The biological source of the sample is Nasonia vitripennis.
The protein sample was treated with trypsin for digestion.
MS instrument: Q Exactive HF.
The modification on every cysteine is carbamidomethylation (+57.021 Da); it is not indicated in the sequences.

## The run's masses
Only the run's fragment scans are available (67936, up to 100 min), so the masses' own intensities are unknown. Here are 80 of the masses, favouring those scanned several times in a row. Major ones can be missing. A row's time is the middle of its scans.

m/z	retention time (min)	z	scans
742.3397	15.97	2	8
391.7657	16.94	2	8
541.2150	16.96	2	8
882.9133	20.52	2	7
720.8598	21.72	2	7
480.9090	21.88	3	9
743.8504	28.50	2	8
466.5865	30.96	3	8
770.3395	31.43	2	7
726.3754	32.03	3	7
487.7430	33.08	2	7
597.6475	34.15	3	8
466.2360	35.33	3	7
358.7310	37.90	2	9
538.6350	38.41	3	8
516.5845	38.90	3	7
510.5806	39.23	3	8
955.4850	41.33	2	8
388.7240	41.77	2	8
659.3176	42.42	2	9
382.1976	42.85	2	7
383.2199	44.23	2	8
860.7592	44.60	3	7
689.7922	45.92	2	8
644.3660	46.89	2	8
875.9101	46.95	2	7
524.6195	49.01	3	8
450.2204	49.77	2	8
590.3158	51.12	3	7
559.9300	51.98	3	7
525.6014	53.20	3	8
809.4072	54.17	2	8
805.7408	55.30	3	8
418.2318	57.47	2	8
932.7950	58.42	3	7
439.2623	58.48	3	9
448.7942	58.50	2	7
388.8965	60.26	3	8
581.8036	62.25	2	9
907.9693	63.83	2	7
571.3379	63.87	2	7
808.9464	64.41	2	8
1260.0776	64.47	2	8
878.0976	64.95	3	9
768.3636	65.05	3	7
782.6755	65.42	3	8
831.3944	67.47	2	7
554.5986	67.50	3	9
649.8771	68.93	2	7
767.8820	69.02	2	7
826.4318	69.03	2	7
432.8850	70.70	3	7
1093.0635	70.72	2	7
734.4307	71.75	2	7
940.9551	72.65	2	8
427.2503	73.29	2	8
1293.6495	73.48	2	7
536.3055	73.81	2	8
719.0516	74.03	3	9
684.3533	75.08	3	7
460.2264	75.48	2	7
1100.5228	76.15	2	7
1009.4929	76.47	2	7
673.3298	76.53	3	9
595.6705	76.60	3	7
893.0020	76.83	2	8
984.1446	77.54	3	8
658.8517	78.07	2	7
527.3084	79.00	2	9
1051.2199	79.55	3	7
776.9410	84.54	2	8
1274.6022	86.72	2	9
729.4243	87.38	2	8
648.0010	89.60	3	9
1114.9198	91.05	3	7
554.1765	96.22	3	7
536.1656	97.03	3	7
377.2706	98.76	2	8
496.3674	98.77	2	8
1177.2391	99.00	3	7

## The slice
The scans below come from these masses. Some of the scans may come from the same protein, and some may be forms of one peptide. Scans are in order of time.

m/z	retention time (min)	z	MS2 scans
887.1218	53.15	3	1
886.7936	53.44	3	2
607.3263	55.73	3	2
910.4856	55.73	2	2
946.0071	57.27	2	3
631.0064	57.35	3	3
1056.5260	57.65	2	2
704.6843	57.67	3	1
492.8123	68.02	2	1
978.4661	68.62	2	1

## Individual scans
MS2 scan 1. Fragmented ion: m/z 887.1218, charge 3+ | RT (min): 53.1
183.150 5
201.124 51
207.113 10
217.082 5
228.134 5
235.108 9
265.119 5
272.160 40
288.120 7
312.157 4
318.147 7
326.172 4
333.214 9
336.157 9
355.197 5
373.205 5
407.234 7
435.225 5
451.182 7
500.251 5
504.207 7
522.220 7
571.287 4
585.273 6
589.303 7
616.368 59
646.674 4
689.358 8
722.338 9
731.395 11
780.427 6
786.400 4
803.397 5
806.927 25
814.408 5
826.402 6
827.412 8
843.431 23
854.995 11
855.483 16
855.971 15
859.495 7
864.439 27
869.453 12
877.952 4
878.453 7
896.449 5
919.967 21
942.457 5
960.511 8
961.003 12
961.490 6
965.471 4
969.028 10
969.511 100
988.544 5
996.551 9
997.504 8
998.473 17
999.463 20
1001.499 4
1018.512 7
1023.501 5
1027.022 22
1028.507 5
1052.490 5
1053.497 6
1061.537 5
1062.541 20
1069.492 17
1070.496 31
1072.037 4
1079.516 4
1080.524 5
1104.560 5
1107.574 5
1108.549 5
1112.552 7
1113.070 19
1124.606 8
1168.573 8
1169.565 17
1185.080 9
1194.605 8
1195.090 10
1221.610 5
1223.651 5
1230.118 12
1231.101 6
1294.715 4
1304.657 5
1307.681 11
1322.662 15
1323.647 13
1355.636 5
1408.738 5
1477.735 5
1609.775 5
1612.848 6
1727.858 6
Peptide call: TVAYTADPIN(deam)GFNAVQHKDPSVSVK (confident)
From: Uncharacterized protein (100116929, A0A7M6UDT1)
Explained peaks: 201.12 b2, 207.11 int(AY-CO), 228.13 int(VQ), 235.11 int(AY), 265.12 int(YT), 272.16 b3, 288.12 int(TAD), 318.15 int(AYT-H2O), 326.17 int(DPI), 333.21 y3, 336.16 int(AYT), 435.23 b4, 451.18 int(YTAD), 589.30 b6-H2O, 616.37 y6, 722.34 b7, 731.40 y7, 806.93 y15++, 859.50 y8, 864.44 y16++, 960.51 y18-H2O++, 961.00 y18-NH3++, 969.51 y18++, 996.55 y9, 1018.51 y19-NH3++, 1027.02 y19++, 1062.54 y20++, 1104.56 y21-NH3++, 1107.57 y10-NH3, 1113.07 y21++, 1124.61 y10, 1194.61 y22++, 1221.61 y23-NH3++, 1230.12 y23++, 1294.72 y12, 1612.85 y15, 1727.86 y16

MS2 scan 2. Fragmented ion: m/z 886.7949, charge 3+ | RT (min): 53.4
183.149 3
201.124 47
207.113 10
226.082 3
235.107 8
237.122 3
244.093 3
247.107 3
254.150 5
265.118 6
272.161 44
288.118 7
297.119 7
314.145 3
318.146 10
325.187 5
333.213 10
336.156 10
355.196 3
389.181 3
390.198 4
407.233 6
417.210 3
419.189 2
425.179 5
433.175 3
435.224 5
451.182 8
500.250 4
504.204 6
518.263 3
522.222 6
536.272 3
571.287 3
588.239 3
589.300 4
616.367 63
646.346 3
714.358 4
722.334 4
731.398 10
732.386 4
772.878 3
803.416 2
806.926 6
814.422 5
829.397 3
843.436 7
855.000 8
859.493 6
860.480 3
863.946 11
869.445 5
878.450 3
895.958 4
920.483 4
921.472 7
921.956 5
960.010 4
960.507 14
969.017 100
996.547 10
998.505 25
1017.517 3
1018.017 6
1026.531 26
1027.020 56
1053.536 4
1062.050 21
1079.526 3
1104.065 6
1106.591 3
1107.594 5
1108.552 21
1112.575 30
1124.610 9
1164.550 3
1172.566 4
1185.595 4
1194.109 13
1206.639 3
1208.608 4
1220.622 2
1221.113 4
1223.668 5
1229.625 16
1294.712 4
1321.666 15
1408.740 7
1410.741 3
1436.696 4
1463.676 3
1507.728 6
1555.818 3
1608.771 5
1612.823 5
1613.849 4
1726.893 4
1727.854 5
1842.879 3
Against scan 1, this peptide measures about 0.98 Da lighter. Recurring here: that scan's y3, y6, y7, y8, y9, y10, y12 and y15++. Shifted by that mass, divided by the ion's charge: that scan's y16 to 1726.89, y16++ to 863.95, y18++ to 969.02, y19++ to 1026.53, y20++ to 1062.05.
Peptide call: TVAYTADPINGFNAVQHKDPSVSVK (probable)
From: Uncharacterized protein (100116929, A0A7M6UDT1)
Explained peaks: 201.12 b2, 207.11 int(AY-CO), 235.11 int(AY), 237.12 int(YT-CO), 247.11 int(YT-H2O), 254.15 b3-H2O, 265.12 int(YT), 272.16 b3, 288.12 int(TAD), 318.15 int(AYT-H2O), 325.19 int(PIN), 333.21 y3, 336.16 int(AYT), 407.23 a4, 417.21 b4-H2O, 435.22 b4, 451.18 int(YTAD), 518.26 b5-H2O, 536.27 b5, 589.30 b6-H2O, 616.37 y6, 714.36 y7-NH3, 722.33 b7, 731.40 y7, 806.93 y15++, 859.49 y8, 863.95 y16++, 920.48 y17++, 960.01 y18-H2O++, 960.51 y18-NH3++, 969.02 y18++, 996.55 y9, 1017.52 y19-H2O++, 1018.02 y19-NH3++, 1026.53 y19++, 1053.54 y20-NH3++, 1062.05 y20++, 1104.07 y21-NH3++, 1106.59 y10-H2O, 1107.59 y10-NH3, 1112.58 y21++, 1124.61 y10, 1185.60 y22-NH3++, 1194.11 y22++, 1206.64 y11-NH3, 1220.62 y23-H2O++, 1221.11 y23-NH3++, 1223.67 y11, 1229.63 y23++, 1294.71 y12, 1408.74 y13, 1555.82 y14, 1726.89 y16

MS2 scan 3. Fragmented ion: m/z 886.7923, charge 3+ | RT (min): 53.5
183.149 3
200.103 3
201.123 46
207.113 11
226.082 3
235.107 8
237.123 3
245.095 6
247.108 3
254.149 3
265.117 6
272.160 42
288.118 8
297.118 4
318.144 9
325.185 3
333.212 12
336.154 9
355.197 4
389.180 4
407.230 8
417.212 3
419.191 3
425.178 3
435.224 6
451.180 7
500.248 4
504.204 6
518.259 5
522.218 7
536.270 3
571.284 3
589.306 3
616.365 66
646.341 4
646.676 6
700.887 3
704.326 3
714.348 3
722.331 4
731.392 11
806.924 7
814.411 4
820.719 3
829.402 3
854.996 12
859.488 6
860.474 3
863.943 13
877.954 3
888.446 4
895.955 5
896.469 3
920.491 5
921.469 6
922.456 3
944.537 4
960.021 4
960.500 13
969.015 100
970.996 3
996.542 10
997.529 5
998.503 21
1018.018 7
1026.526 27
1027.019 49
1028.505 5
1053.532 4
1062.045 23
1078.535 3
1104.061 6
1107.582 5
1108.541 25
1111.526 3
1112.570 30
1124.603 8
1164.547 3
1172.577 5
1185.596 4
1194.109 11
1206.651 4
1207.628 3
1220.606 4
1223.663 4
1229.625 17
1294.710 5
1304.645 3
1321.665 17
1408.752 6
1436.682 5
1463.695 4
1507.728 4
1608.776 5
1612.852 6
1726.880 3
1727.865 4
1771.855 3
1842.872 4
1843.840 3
Same precursor as scan 2 and at about the same time. Recurring here: scan 2's y16++, y17++, y18++, y19++, y20++, y21++, y22++ and y23++.
Peptide call: TVAYTADPINGFNAVQHKDPSVSVK (confident)
From: Uncharacterized protein (100116929, A0A7M6UDT1)
Explained peaks: 201.12 b2, 207.11 int(AY-CO), 235.11 int(AY), 237.12 int(YT-CO), 247.11 int(YT-H2O), 254.15 b3-H2O, 265.12 int(YT), 272.16 b3, 288.12 int(TAD), 318.14 int(AYT-H2O), 325.19 int(PIN), 333.21 y3, 336.15 int(AYT), 407.23 a4, 417.21 b4-H2O, 435.22 b4, 451.18 int(YTAD), 518.26 b5-H2O, 536.27 b5, 616.37 y6, 704.33 b7-H2O, 722.33 b7, 731.39 y7, 806.92 y15++, 859.49 y8, 863.94 y16++, 920.49 y17++, 960.50 y18-NH3++, 969.02 y18++, 996.54 y9, 1018.02 y19-NH3++, 1026.53 y19++, 1027.02 y19++ isotope, 1028.51 b10-H2O, 1053.53 y20-NH3++, 1062.05 y20++, 1104.06 y21-NH3++, 1107.58 y10-NH3, 1112.57 y21++, 1124.60 y10, 1185.60 y22-NH3++, 1194.11 y22++, 1206.65 y11-NH3, 1220.61 y23-H2O++, 1223.66 y11, 1229.63 y23++, 1294.71 y12, 1408.75 y13, 1612.85 y15, 1726.88 y16

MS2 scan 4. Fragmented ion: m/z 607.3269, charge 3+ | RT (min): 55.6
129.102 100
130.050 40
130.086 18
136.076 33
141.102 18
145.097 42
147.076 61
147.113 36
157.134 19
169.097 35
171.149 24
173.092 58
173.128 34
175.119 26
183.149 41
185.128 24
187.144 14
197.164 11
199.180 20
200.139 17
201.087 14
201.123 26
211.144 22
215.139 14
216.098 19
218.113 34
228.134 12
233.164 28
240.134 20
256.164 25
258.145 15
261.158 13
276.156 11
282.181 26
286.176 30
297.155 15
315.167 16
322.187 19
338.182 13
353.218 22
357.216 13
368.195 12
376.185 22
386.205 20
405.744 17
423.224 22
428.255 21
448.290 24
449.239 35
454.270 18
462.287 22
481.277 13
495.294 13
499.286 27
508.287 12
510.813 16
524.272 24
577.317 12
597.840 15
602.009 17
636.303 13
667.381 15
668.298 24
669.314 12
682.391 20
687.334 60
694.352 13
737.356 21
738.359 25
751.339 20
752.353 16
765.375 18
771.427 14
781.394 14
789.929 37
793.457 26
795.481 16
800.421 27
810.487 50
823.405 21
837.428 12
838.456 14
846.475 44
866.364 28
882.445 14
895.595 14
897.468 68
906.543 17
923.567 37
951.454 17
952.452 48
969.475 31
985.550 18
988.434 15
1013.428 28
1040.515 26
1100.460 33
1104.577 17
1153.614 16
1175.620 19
Peptide call: TAIAAAPALASTIHQGQAQ (confident)
From: Uncharacterized protein (100116929, A0A7M6UDT1)
Explained peaks: 130.05 y1-NH3, 145.10 a2, 147.08 y1, 173.09 b2, 201.09 y2-NH3, 218.11 y2, 240.13 int(AAP), 256.16 int(AIA), 282.18 int(PAL), 286.18 b3, 353.22 int(APAL), 357.22 b4, 428.26 b5, 481.28 b6-H2O, 499.29 b6, 667.38 b8, 781.39 y7, 882.45 y8, 951.45 y9-H2O, 952.45 y9-NH3, 969.48 y9, 1040.52 y10, 1153.61 y11

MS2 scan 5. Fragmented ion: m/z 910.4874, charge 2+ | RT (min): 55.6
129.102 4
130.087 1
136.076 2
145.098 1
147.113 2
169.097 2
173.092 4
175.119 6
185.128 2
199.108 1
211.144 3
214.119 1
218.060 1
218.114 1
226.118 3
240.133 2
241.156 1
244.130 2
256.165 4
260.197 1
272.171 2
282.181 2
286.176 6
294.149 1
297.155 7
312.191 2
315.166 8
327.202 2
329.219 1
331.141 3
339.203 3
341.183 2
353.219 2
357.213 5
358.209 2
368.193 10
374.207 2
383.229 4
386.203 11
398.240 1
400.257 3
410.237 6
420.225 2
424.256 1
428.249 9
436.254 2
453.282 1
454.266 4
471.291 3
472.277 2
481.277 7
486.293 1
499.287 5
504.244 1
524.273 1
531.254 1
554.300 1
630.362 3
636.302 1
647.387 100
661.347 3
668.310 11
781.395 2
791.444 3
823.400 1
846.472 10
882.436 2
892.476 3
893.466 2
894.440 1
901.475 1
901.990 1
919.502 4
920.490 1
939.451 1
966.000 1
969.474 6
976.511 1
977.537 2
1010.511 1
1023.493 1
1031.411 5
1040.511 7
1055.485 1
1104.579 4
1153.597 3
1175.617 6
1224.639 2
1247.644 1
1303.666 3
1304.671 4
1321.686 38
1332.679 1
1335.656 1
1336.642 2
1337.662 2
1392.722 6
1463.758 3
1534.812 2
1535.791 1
The same neutral mass as scan 4, at another charge and at about the same time. Shared peaks include scan 4's b5, b6, y2, y7, y8, y9, y10 and y11.
Peptide call: TAIAAAPALASTIHQGQAQ (confident)
From: Uncharacterized protein (100116929, A0A7M6UDT1)
Explained peaks: 145.10 a2, 173.09 b2, 214.12 int(AAA), 218.11 y2, 240.13 int(AAP), 256.17 int(AIA), 282.18 int(PAL), 286.18 b3, 327.20 int(AIAA), 329.22 a4, 339.20 b4-H2O, 353.22 int(APAL), 357.21 b4, 400.26 a5, 410.24 b5-H2O, 428.25 b5, 471.29 a6, 481.28 b6-H2O, 499.29 b6, 531.25 y5, 661.35 y13++, 668.31 y6, 781.40 y7, 882.44 y8, 901.48 p-H2O++, 969.47 y9, 1023.49 y10-NH3, 1040.51 y10, 1153.60 y11, 1224.64 y12, 1303.67 y13-H2O, 1304.67 y13-H2O isotope, 1321.69 y13, 1392.72 y14, 1463.76 y15

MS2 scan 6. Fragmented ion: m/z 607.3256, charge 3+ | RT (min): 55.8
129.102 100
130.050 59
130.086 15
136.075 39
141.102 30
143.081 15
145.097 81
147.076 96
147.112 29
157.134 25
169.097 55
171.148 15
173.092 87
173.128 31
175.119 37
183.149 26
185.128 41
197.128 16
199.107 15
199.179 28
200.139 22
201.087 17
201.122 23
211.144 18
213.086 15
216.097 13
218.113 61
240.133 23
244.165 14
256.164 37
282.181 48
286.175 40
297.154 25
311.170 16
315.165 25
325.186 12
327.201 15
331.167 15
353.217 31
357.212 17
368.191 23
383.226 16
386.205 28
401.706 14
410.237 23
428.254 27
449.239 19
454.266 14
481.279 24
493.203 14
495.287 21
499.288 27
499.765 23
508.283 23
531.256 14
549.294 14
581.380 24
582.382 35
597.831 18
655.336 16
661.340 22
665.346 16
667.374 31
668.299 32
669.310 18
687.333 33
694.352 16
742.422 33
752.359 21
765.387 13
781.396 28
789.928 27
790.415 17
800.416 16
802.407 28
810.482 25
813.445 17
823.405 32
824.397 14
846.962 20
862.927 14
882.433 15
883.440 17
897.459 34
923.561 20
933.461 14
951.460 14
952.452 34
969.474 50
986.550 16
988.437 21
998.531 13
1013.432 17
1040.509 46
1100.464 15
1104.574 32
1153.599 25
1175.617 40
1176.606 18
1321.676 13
Same precursor as scan 4 and at about the same time. Shared peaks include that scan's b8, y1, y2, y7, y8, y9, y10 and y11.
Peptide call: TAIAAAPALASTIHQGQAQ (confident)
From: Uncharacterized protein (100116929, A0A7M6UDT1)
Explained peaks: 130.05 y1-NH3, 145.10 a2, 147.08 y1, 173.09 b2, 201.09 y2-NH3, 218.11 y2, 240.13 int(AAP), 256.16 int(AIA), 282.18 int(PAL), 286.18 b3, 311.17 int(AAAP), 327.20 int(AIAA), 353.22 int(APAL), 357.21 b4, 410.24 b5-H2O, 428.25 b5, 481.28 b6-H2O, 499.29 b6, 531.26 y5, 661.34 y13++, 667.37 b8, 668.30 y6, 781.40 y7, 882.43 y8, 883.44 y8 isotope, 951.46 y9-H2O, 952.45 y9-NH3, 969.47 y9, 1040.51 y10, 1153.60 y11, 1321.68 y13

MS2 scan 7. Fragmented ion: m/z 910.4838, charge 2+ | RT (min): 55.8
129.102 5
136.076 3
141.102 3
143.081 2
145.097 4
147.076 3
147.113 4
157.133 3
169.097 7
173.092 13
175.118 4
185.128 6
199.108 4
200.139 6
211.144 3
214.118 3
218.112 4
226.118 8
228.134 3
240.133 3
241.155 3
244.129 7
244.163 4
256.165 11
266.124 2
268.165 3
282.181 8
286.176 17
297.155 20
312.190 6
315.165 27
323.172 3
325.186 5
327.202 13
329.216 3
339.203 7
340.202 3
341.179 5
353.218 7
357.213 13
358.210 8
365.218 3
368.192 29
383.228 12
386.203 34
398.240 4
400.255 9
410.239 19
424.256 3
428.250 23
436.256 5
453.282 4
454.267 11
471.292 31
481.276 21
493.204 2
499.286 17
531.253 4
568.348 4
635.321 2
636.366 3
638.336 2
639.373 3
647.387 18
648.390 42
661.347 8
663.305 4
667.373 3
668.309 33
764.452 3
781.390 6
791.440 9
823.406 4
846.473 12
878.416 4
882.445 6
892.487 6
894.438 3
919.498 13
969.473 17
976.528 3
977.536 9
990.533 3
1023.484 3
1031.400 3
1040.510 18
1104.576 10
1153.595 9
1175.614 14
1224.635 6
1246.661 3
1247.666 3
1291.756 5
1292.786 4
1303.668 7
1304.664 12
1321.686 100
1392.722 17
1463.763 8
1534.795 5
Same neutral mass as scan 6, at another charge and at about the same time. The peaks in common include scan 6's y6, y7, y8, y9, y10, y11, y13 and y13++.
Peptide call: TAIAAAPALASTIHQGQAQ (confident)
From: Uncharacterized protein (100116929, A0A7M6UDT1)
Explained peaks: 141.10 int(AP-CO), 143.08 int(AA), 145.10 a2, 147.08 y1, 157.13 int(AI-CO), 169.10 int(AP), 173.09 b2, 185.13 int(AI), 214.12 int(AAA), 218.11 y2, 240.13 int(AAP), 256.17 int(AIA), 266.12 int(HQ), 268.17 b3-H2O, 282.18 int(PAL), 286.18 b3, 327.20 int(AIAA), 329.22 a4, 339.20 b4-H2O, 353.22 int(APAL), 357.21 b4, 400.26 a5, 410.24 b5-H2O, 428.25 b5, 471.29 a6, 481.28 b6-H2O, 499.29 b6, 531.25 y5, 661.35 y13++, 667.37 b8, 668.31 y6, 781.39 y7, 882.45 y8, 969.47 y9, 1023.48 y10-NH3, 1040.51 y10, 1153.60 y11, 1224.64 y12, 1303.67 y13-H2O, 1304.66 y13-NH3, 1321.69 y13, 1392.72 y14, 1463.76 y15, 1534.80 y16

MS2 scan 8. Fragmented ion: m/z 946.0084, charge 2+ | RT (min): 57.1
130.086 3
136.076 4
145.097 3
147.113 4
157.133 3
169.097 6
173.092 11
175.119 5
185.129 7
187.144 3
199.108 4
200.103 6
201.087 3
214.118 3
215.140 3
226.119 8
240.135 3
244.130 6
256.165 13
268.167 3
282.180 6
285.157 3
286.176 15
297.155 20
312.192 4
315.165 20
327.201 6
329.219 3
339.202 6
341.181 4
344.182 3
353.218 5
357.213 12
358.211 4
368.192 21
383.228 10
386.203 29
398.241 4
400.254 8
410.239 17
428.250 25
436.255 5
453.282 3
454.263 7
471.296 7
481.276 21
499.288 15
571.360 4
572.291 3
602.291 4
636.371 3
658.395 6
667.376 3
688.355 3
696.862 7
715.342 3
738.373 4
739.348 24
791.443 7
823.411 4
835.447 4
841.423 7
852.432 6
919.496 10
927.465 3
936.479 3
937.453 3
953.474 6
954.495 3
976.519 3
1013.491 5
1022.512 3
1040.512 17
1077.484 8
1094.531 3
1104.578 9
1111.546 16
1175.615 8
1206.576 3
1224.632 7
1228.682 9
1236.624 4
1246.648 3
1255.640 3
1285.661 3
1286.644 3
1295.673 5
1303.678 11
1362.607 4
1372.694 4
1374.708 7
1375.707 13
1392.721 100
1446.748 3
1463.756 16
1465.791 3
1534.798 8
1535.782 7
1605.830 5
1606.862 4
Relative to scan 5, this peptide measures about 71.04 Da heavier. Recurring here: that scan's b2, b3, b4, b5 and b6. Moved by the same mass: that scan's y5 to 602.29 (y6 here), y6 to 739.35 (y7 here), y7 to 852.43 (y8 here), y8 to 953.47 (y9 here), y9 to 1040.51 (y10 here).
Peptide call: TAIAAAPALASTIHQGQAQA (confident)
From: Uncharacterized protein (100116929, A0A7M6UDT1)
Explained peaks: 145.10 a2, 157.13 int(AI-CO), 169.10 int(AP), 173.09 b2, 185.13 int(AI), 187.14 int(TI-CO), 200.10 y2-H2O, 201.09 y2-NH3, 214.12 int(AAA), 215.14 int(TI), 240.14 int(AAP), 256.17 int(AIA), 268.17 b3-H2O, 282.18 int(PAL), 286.18 b3, 327.20 int(AIAA), 329.22 a4, 339.20 b4-H2O, 353.22 int(APAL), 357.21 b4, 400.25 a5, 410.24 b5-H2O, 428.25 b5, 481.28 b6-H2O, 499.29 b6, 602.29 y6, 667.38 b8, 688.36 y14-NH3++, 696.86 y14++, 739.35 y7, 852.43 y8, 953.47 y9, 1040.51 y10, 1111.55 y11, 1224.63 y12, 1295.67 y13, 1374.71 y14-H2O, 1375.71 y14-NH3, 1392.72 y14, 1463.76 y15, 1534.80 y16, 1605.83 y17

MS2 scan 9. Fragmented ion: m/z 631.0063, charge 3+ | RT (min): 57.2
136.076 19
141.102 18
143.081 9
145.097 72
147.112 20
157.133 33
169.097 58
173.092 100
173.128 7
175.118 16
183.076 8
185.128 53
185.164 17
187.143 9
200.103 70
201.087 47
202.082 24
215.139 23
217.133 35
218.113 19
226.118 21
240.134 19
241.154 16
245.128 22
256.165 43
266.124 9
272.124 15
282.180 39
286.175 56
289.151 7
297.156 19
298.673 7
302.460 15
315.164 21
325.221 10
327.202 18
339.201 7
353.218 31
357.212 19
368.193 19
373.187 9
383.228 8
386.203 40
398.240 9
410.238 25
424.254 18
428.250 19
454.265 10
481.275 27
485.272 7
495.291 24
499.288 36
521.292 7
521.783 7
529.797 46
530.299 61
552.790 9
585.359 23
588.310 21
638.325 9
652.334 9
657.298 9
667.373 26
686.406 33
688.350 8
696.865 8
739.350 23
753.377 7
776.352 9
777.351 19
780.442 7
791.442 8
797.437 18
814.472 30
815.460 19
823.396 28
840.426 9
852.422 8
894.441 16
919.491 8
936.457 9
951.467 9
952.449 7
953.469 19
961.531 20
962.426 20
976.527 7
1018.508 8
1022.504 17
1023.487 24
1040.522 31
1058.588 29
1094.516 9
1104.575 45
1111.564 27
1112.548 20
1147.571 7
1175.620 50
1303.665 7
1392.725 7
Same neutral mass as scan 8, at another charge and at about the same time. Recurring here: scan 8's b8, y7, y8, y9, y10, y11, y14 and y14++.
Peptide call: TAIAAAPALASTIHQGQAQA (confident)
From: Uncharacterized protein (100116929, A0A7M6UDT1)
Explained peaks: 145.10 a2, 173.09 b2, 200.10 y2-H2O, 201.09 y2-NH3, 218.11 y2, 240.13 int(AAP), 256.17 int(AIA), 272.12 y3-NH3, 282.18 int(PAL), 286.18 b3, 289.15 y3, 327.20 int(AIAA), 339.20 b4-H2O, 353.22 int(APAL), 357.21 b4, 410.24 b5-H2O, 428.25 b5, 481.28 b6-H2O, 499.29 b6, 667.37 b8, 688.35 y14-NH3++, 696.87 y14++, 739.35 y7, 852.42 y8, 936.46 y9-NH3, 953.47 y9, 1022.50 y10-H2O, 1023.49 y10-NH3, 1040.52 y10, 1094.52 y11-NH3, 1111.56 y11, 1392.73 y14

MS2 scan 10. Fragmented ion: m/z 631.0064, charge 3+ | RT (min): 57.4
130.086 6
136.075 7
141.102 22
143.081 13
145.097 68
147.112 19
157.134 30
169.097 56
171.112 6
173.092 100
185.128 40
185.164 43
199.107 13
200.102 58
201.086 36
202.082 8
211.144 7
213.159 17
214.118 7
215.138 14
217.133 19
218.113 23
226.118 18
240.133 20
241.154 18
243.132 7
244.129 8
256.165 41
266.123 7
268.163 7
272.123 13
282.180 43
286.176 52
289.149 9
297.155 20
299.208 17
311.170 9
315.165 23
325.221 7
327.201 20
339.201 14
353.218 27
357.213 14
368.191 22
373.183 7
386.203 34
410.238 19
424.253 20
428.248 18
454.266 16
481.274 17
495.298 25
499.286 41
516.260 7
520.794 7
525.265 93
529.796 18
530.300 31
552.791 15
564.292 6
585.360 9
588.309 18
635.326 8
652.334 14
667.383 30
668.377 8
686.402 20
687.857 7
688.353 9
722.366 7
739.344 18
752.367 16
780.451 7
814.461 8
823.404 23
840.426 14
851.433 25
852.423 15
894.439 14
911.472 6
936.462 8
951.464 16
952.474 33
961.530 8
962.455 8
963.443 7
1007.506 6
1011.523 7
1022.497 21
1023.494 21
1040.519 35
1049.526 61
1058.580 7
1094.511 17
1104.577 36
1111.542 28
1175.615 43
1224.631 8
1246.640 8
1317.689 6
Same precursor as scan 9 and at about the same time. Recurring here: scan 9's b6, b8, y2, y3, y7, y8, y10 and y11.
Peptide call: TAIAAAPALASTIHQGQAQA (confident)
From: Uncharacterized protein (100116929, A0A7M6UDT1)
Explained peaks: 145.10 a2, 173.09 b2, 200.10 y2-H2O, 201.09 y2-NH3, 214.12 int(AAA), 218.11 y2, 240.13 int(AAP), 256.17 int(AIA), 268.16 b3-H2O, 272.12 y3-NH3, 282.18 int(PAL), 286.18 b3, 289.15 y3, 311.17 int(AAAP), 327.20 int(AIAA), 339.20 b4-H2O, 353.22 int(APAL), 357.21 b4, 410.24 b5-H2O, 428.25 b5, 481.27 b6-H2O, 499.29 b6, 667.38 b8, 687.86 y14-H2O++, 688.35 y14-NH3++, 739.34 y7, 780.45 b9, 851.43 y18-NH3++, 852.42 y8, 936.46 y9-NH3, 1022.50 y10-H2O, 1023.49 y10-NH3, 1040.52 y10, 1094.51 y11-NH3, 1111.54 y11, 1224.63 y12

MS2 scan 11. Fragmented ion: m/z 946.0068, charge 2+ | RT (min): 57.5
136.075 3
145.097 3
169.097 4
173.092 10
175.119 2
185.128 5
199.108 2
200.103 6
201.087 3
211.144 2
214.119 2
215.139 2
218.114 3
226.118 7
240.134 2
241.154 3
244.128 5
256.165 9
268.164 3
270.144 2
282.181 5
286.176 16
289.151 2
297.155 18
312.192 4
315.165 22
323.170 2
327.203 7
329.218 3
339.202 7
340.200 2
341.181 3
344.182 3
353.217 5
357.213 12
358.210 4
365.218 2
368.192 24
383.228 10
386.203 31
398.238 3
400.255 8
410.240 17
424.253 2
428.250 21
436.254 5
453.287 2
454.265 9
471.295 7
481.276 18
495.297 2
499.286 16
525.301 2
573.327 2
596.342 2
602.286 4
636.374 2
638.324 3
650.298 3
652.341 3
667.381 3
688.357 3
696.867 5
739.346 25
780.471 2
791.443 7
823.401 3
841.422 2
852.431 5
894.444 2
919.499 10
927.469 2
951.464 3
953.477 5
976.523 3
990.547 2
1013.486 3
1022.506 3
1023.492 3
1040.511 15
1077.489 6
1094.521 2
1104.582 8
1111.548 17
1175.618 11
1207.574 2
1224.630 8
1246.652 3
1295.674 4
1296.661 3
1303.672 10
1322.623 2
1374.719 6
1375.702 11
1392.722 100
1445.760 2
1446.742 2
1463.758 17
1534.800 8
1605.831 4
The same neutral mass as scan 10, in a different charge state and at about the same time. The peaks in common include that scan's b8, y2, y3, y7, y8, y10, y11 and y12.
Peptide call: TAIAAAPALASTIHQGQAQA (confident)
From: Uncharacterized protein (100116929, A0A7M6UDT1)
Explained peaks: 145.10 a2, 169.10 int(AP), 173.09 b2, 185.13 int(AI), 200.10 y2-H2O, 201.09 y2-NH3, 214.12 int(AAA), 215.14 int(TI), 218.11 y2, 240.13 int(AAP), 256.17 int(AIA), 268.16 b3-H2O, 282.18 int(PAL), 286.18 b3, 289.15 y3, 327.20 int(AIAA), 329.22 a4, 339.20 b4-H2O, 353.22 int(APAL), 357.21 b4, 400.26 a5, 410.24 b5-H2O, 428.25 b5, 471.30 a6, 481.28 b6-H2O, 499.29 b6, 596.34 b7, 602.29 y6, 667.38 b8, 688.36 y14-NH3++, 696.87 y14++, 739.35 y7, 852.43 y8, 953.48 y9, 1022.51 y10-H2O, 1023.49 y10-NH3, 1040.51 y10, 1094.52 y11-NH3, 1111.55 y11, 1224.63 y12, 1295.67 y13, 1374.72 y14-H2O, 1375.70 y14-NH3, 1392.72 y14, 1445.76 y15-H2O, 1446.74 y15-NH3, 1463.76 y15, 1534.80 y16, 1605.83 y17

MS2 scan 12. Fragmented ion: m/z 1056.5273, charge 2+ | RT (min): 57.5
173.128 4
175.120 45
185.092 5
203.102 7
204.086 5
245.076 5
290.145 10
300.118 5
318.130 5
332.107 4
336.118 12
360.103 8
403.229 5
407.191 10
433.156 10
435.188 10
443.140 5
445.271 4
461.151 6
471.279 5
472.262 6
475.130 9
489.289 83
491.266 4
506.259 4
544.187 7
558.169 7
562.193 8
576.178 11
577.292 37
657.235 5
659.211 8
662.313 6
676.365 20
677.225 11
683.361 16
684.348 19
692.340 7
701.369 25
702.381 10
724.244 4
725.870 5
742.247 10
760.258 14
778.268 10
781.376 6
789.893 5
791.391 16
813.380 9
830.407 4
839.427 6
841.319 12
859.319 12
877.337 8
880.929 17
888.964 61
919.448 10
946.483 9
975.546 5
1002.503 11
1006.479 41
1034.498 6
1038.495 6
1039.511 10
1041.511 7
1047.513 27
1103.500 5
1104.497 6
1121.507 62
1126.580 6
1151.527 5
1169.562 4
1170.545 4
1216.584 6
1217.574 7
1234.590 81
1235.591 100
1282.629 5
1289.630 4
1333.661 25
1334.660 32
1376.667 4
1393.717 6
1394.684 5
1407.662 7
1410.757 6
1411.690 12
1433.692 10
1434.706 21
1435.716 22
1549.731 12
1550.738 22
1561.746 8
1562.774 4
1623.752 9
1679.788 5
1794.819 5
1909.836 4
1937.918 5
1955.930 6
Peptide call: YGDVVQGSYSLIEPDGTRR (probable)
From: Uncharacterized protein (100116929, A0A7M6UDT1)
Explained peaks: 175.12 y1, 336.12 b3, 407.19 a4, 435.19 b4, 471.28 y4-H2O, 472.26 y4-NH3, 489.29 y4, 662.31 b6, 683.36 y6-H2O, 684.35 y6-NH3, 701.37 y6, 725.87 y13++, 781.38 y14-NH3++, 789.89 y14++, 813.38 y7-NH3, 830.41 y7, 839.43 y15++, 888.96 y16++, 946.48 y17++, 1047.51 p-H2O++, 1126.58 y10-NH3, 1151.53 b11-H2O, 1169.56 b11, 1282.63 b12, 1289.63 y11-NH3, 1376.67 y12-NH3, 1393.72 y12, 1411.69 b13, 1433.69 y13-NH3, 1561.75 y14-NH3, 1623.75 b15, 1937.92 b18

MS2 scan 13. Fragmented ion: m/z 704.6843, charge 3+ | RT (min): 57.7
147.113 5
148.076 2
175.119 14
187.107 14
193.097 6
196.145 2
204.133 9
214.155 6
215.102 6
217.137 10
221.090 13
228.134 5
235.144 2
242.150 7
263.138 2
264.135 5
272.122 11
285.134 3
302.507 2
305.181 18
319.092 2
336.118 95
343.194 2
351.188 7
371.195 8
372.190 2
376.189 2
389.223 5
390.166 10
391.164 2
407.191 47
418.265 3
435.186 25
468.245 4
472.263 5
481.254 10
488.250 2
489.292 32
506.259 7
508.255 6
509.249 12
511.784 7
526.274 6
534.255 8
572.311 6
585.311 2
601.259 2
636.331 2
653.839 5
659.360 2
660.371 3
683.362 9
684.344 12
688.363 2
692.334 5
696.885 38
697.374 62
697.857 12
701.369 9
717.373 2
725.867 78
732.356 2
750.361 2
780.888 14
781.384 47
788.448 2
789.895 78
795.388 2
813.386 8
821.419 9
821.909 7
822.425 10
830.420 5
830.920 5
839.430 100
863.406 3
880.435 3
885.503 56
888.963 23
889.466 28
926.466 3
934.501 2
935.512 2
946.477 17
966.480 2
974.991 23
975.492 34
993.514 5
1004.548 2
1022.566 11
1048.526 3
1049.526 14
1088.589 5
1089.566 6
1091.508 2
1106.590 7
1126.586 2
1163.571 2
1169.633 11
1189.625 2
Same neutral mass as scan 12, at another charge and at about the same time. Shared peaks include that scan's y1, y4, y6, y13++, y14++, y15++, y16++ and y17++.
Peptide call: YGDVVQGSYSLIEPDGTRR (confident)
From: Uncharacterized protein (100116929, A0A7M6UDT1)
Explained peaks: 175.12 y1, 187.11 int(DV-CO), 193.10 a2, 215.10 int(DV), 221.09 b2, 228.13 int(VQ), 272.12 int(GDV), 336.12 b3, 351.19 y6++, 371.20 int(GDVV), 372.19 int(VQGS), 407.19 y7-NH3++, 435.19 b4, 472.26 y4-NH3, 489.29 y4, 506.26 a5, 534.26 b5, 572.31 y10++, 653.84 y11++, 683.36 y6-H2O, 684.34 y6-NH3, 701.37 y6, 725.87 y13++, 780.89 y14-H2O++, 781.38 y14-NH3++, 789.90 y14++, 813.39 y7-NH3, 830.92 y15-NH3++, 839.43 y15++, 888.96 y16++, 889.47 y16++ isotope, 926.47 y8-NH3, 946.48 y17++, 966.48 y18-NH3++, 974.99 y18++, 975.49 y18++ isotope, 1126.59 y10-NH3

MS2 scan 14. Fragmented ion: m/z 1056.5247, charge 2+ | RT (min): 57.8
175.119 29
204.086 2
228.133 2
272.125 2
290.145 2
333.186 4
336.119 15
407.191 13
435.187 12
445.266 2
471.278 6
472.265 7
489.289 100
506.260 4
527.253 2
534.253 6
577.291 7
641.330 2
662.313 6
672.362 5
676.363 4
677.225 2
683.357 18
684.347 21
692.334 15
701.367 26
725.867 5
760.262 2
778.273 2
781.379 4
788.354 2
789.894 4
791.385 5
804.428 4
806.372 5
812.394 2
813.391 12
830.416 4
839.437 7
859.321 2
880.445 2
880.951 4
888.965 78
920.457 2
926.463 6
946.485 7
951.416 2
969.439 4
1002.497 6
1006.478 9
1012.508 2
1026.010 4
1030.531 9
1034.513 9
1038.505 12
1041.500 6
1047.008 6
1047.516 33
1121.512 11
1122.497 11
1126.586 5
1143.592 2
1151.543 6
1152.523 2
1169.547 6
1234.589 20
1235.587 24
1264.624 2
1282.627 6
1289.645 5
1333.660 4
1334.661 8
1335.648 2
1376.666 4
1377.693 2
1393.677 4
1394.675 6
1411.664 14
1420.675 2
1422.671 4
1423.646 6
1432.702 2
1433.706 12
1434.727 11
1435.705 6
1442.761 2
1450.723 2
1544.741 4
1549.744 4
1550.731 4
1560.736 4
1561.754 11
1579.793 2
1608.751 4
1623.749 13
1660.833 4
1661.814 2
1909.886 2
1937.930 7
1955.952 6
Same neutral mass as scan 13, in a different charge state and at about the same time. Recurring here: scan 13's y1, y4, y6, y13++, y14++, y15++, y16++ and y17++.
Peptide call: YGDVVQGSYSLIEPDGTRR (confident)
From: Uncharacterized protein (100116929, A0A7M6UDT1)
Explained peaks: 175.12 y1, 228.13 int(VQ), 272.13 int(GDV), 336.12 b3, 407.19 a4, 435.19 b4, 471.28 y4-H2O, 472.27 y4-NH3, 489.29 y4, 506.26 a5, 527.25 int(PDGTR), 534.25 b5, 662.31 b6, 683.36 y6-H2O, 684.35 y6-NH3, 701.37 y6, 725.87 y13++, 781.38 y14-NH3++, 788.35 b8-H2O, 789.89 y14++, 806.37 b8, 812.39 y7-H2O, 813.39 y7-NH3, 830.42 y7, 839.44 y15++, 880.45 y16-NH3++, 880.95 y16-NH3++ isotope, 888.97 y16++, 926.46 y8-NH3, 946.49 y17++, 951.42 b9-H2O, 969.44 b9, 1047.52 p-H2O++, 1126.59 y10-NH3, 1151.54 b11-H2O, 1152.52 b11-NH3, 1169.55 b11, 1264.62 b12-H2O, 1282.63 b12, 1289.65 y11-NH3, 1376.67 y12-NH3, 1393.68 b13-H2O, 1394.68 b13-H2O isotope, 1411.66 b13, 1432.70 y13-H2O, 1433.71 y13-NH3, 1450.72 y13, 1561.75 y14-NH3, 1623.75 b15, 1660.83 y15-NH3, 1937.93 b18

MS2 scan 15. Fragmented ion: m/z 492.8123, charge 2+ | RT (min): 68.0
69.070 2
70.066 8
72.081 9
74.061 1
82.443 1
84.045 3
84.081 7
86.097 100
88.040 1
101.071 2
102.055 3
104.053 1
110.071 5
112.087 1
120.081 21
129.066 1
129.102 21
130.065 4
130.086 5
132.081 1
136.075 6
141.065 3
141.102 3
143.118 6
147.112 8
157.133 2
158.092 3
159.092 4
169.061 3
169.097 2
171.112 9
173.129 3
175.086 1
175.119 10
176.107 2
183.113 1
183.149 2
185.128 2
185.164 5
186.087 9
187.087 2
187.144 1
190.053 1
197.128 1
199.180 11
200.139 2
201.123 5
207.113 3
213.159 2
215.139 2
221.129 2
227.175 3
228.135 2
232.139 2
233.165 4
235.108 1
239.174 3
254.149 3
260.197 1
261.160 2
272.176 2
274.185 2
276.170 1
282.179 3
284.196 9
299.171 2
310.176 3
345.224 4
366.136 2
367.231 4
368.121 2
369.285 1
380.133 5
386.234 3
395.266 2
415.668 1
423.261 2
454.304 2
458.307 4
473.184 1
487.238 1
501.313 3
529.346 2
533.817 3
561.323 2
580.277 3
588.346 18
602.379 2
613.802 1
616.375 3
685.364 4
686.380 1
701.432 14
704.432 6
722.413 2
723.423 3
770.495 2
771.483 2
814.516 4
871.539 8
Peptide call: IGLLSNIVR (confident)
From: peptidyl-tRNA hydrolase (A0A7M7G471)
Explained peaks: 72.08 imm. V, 86.10 imm. L/I, 112.09 imm. R-NH3, 143.12 a2, 158.09 y1-NH3, 171.11 b2, 173.13 int(LS-CO), 175.12 y1, 183.11 int(LS-H2O), 185.16 int(IV-CO), 199.18 int(LL-CO), 200.14 int(NI-CO), 201.12 int(LS), 213.16 int(IV), 227.18 int(LL), 228.14 int(NI), 274.19 y2, 284.20 b3, 501.31 y4, 588.35 y5, 701.43 y6, 814.52 y7, 871.54 y8

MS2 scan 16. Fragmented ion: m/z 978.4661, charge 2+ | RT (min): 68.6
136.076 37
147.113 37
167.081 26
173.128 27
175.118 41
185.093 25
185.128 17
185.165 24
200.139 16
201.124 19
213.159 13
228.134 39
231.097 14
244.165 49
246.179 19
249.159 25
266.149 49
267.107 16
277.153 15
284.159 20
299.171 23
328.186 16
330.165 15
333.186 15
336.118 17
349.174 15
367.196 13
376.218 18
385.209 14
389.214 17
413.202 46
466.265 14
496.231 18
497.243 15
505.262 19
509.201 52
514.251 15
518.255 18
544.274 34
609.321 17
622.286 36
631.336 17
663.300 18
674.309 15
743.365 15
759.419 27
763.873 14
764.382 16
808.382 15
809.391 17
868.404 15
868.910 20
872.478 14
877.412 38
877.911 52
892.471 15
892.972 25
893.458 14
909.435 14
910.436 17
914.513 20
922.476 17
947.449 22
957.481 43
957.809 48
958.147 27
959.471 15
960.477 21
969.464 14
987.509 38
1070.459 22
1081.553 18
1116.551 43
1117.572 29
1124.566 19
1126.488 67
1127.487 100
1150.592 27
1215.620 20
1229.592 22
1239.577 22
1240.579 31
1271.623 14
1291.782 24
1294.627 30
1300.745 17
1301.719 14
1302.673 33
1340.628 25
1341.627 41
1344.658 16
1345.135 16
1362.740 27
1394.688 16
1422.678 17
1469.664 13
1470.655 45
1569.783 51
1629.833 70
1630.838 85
Against scan 13, this peptide measures about 156.11 Da lighter. Shared peaks include scan 13's b3 and y1. Shifted by that mass: scan 13's y4 to 333.19 (y3 here).
Peptide call: YGDVVQGSYSLIEPDGTR (probable)
From: Uncharacterized protein (100116929, A0A7M6UDT1)
Explained peaks: 136.08 imm. Y, 175.12 y1, 333.19 y3, 336.12 b3, 674.31 y6, 969.46 p-H2O++, 987.51 y9, 1294.63 y12, 1422.68 y13
Likely interfering peptide: SLPSVETLGCTSVICSDK/2 at m/z 976.97, with 147.11 y1, 201.12 b2, 385.21 b4, 509.20 y4, 622.29 y5, 808.38 y7, 909.44 y8, 1126.49 y10, 1469.66 y13

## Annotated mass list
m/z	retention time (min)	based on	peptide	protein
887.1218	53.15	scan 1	TVAYTADPIN(deam)GFNAVQHKDPSVSVK	Uncharacterized protein (A0A7M6UDT1)
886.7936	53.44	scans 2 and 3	TVAYTADPINGFNAVQHKDPSVSVK	Uncharacterized protein (A0A7M6UDT1)
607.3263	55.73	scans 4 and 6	TAIAAAPALASTIHQGQAQ	Uncharacterized protein (A0A7M6UDT1)
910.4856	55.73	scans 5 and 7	TAIAAAPALASTIHQGQAQ	Uncharacterized protein (A0A7M6UDT1)
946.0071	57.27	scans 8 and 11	TAIAAAPALASTIHQGQAQA	Uncharacterized protein (A0A7M6UDT1)
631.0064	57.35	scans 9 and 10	TAIAAAPALASTIHQGQAQA	Uncharacterized protein (A0A7M6UDT1)
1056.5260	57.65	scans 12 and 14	YGDVVQGSYSLIEPDGTRR	Uncharacterized protein (A0A7M6UDT1)
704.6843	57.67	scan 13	YGDVVQGSYSLIEPDGTRR	Uncharacterized protein (A0A7M6UDT1)
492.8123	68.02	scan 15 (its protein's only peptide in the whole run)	IGLLSNIVR	peptidyl-tRNA hydrolase (A0A7M7G471) (rests on one peptide)
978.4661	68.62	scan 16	YGDVVQGSYSLIEPDGTR	Uncharacterized protein (A0A7M6UDT1)

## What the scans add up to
- Scans 1, 2, 3, 4, 5, 6, 7, 8, 9, 10, 11, 12, 13, 14 and 16: 5 peptides of Uncharacterized protein (100116929, A0A7M6UDT1). These scans cover residues 70-133 of its 133 residues.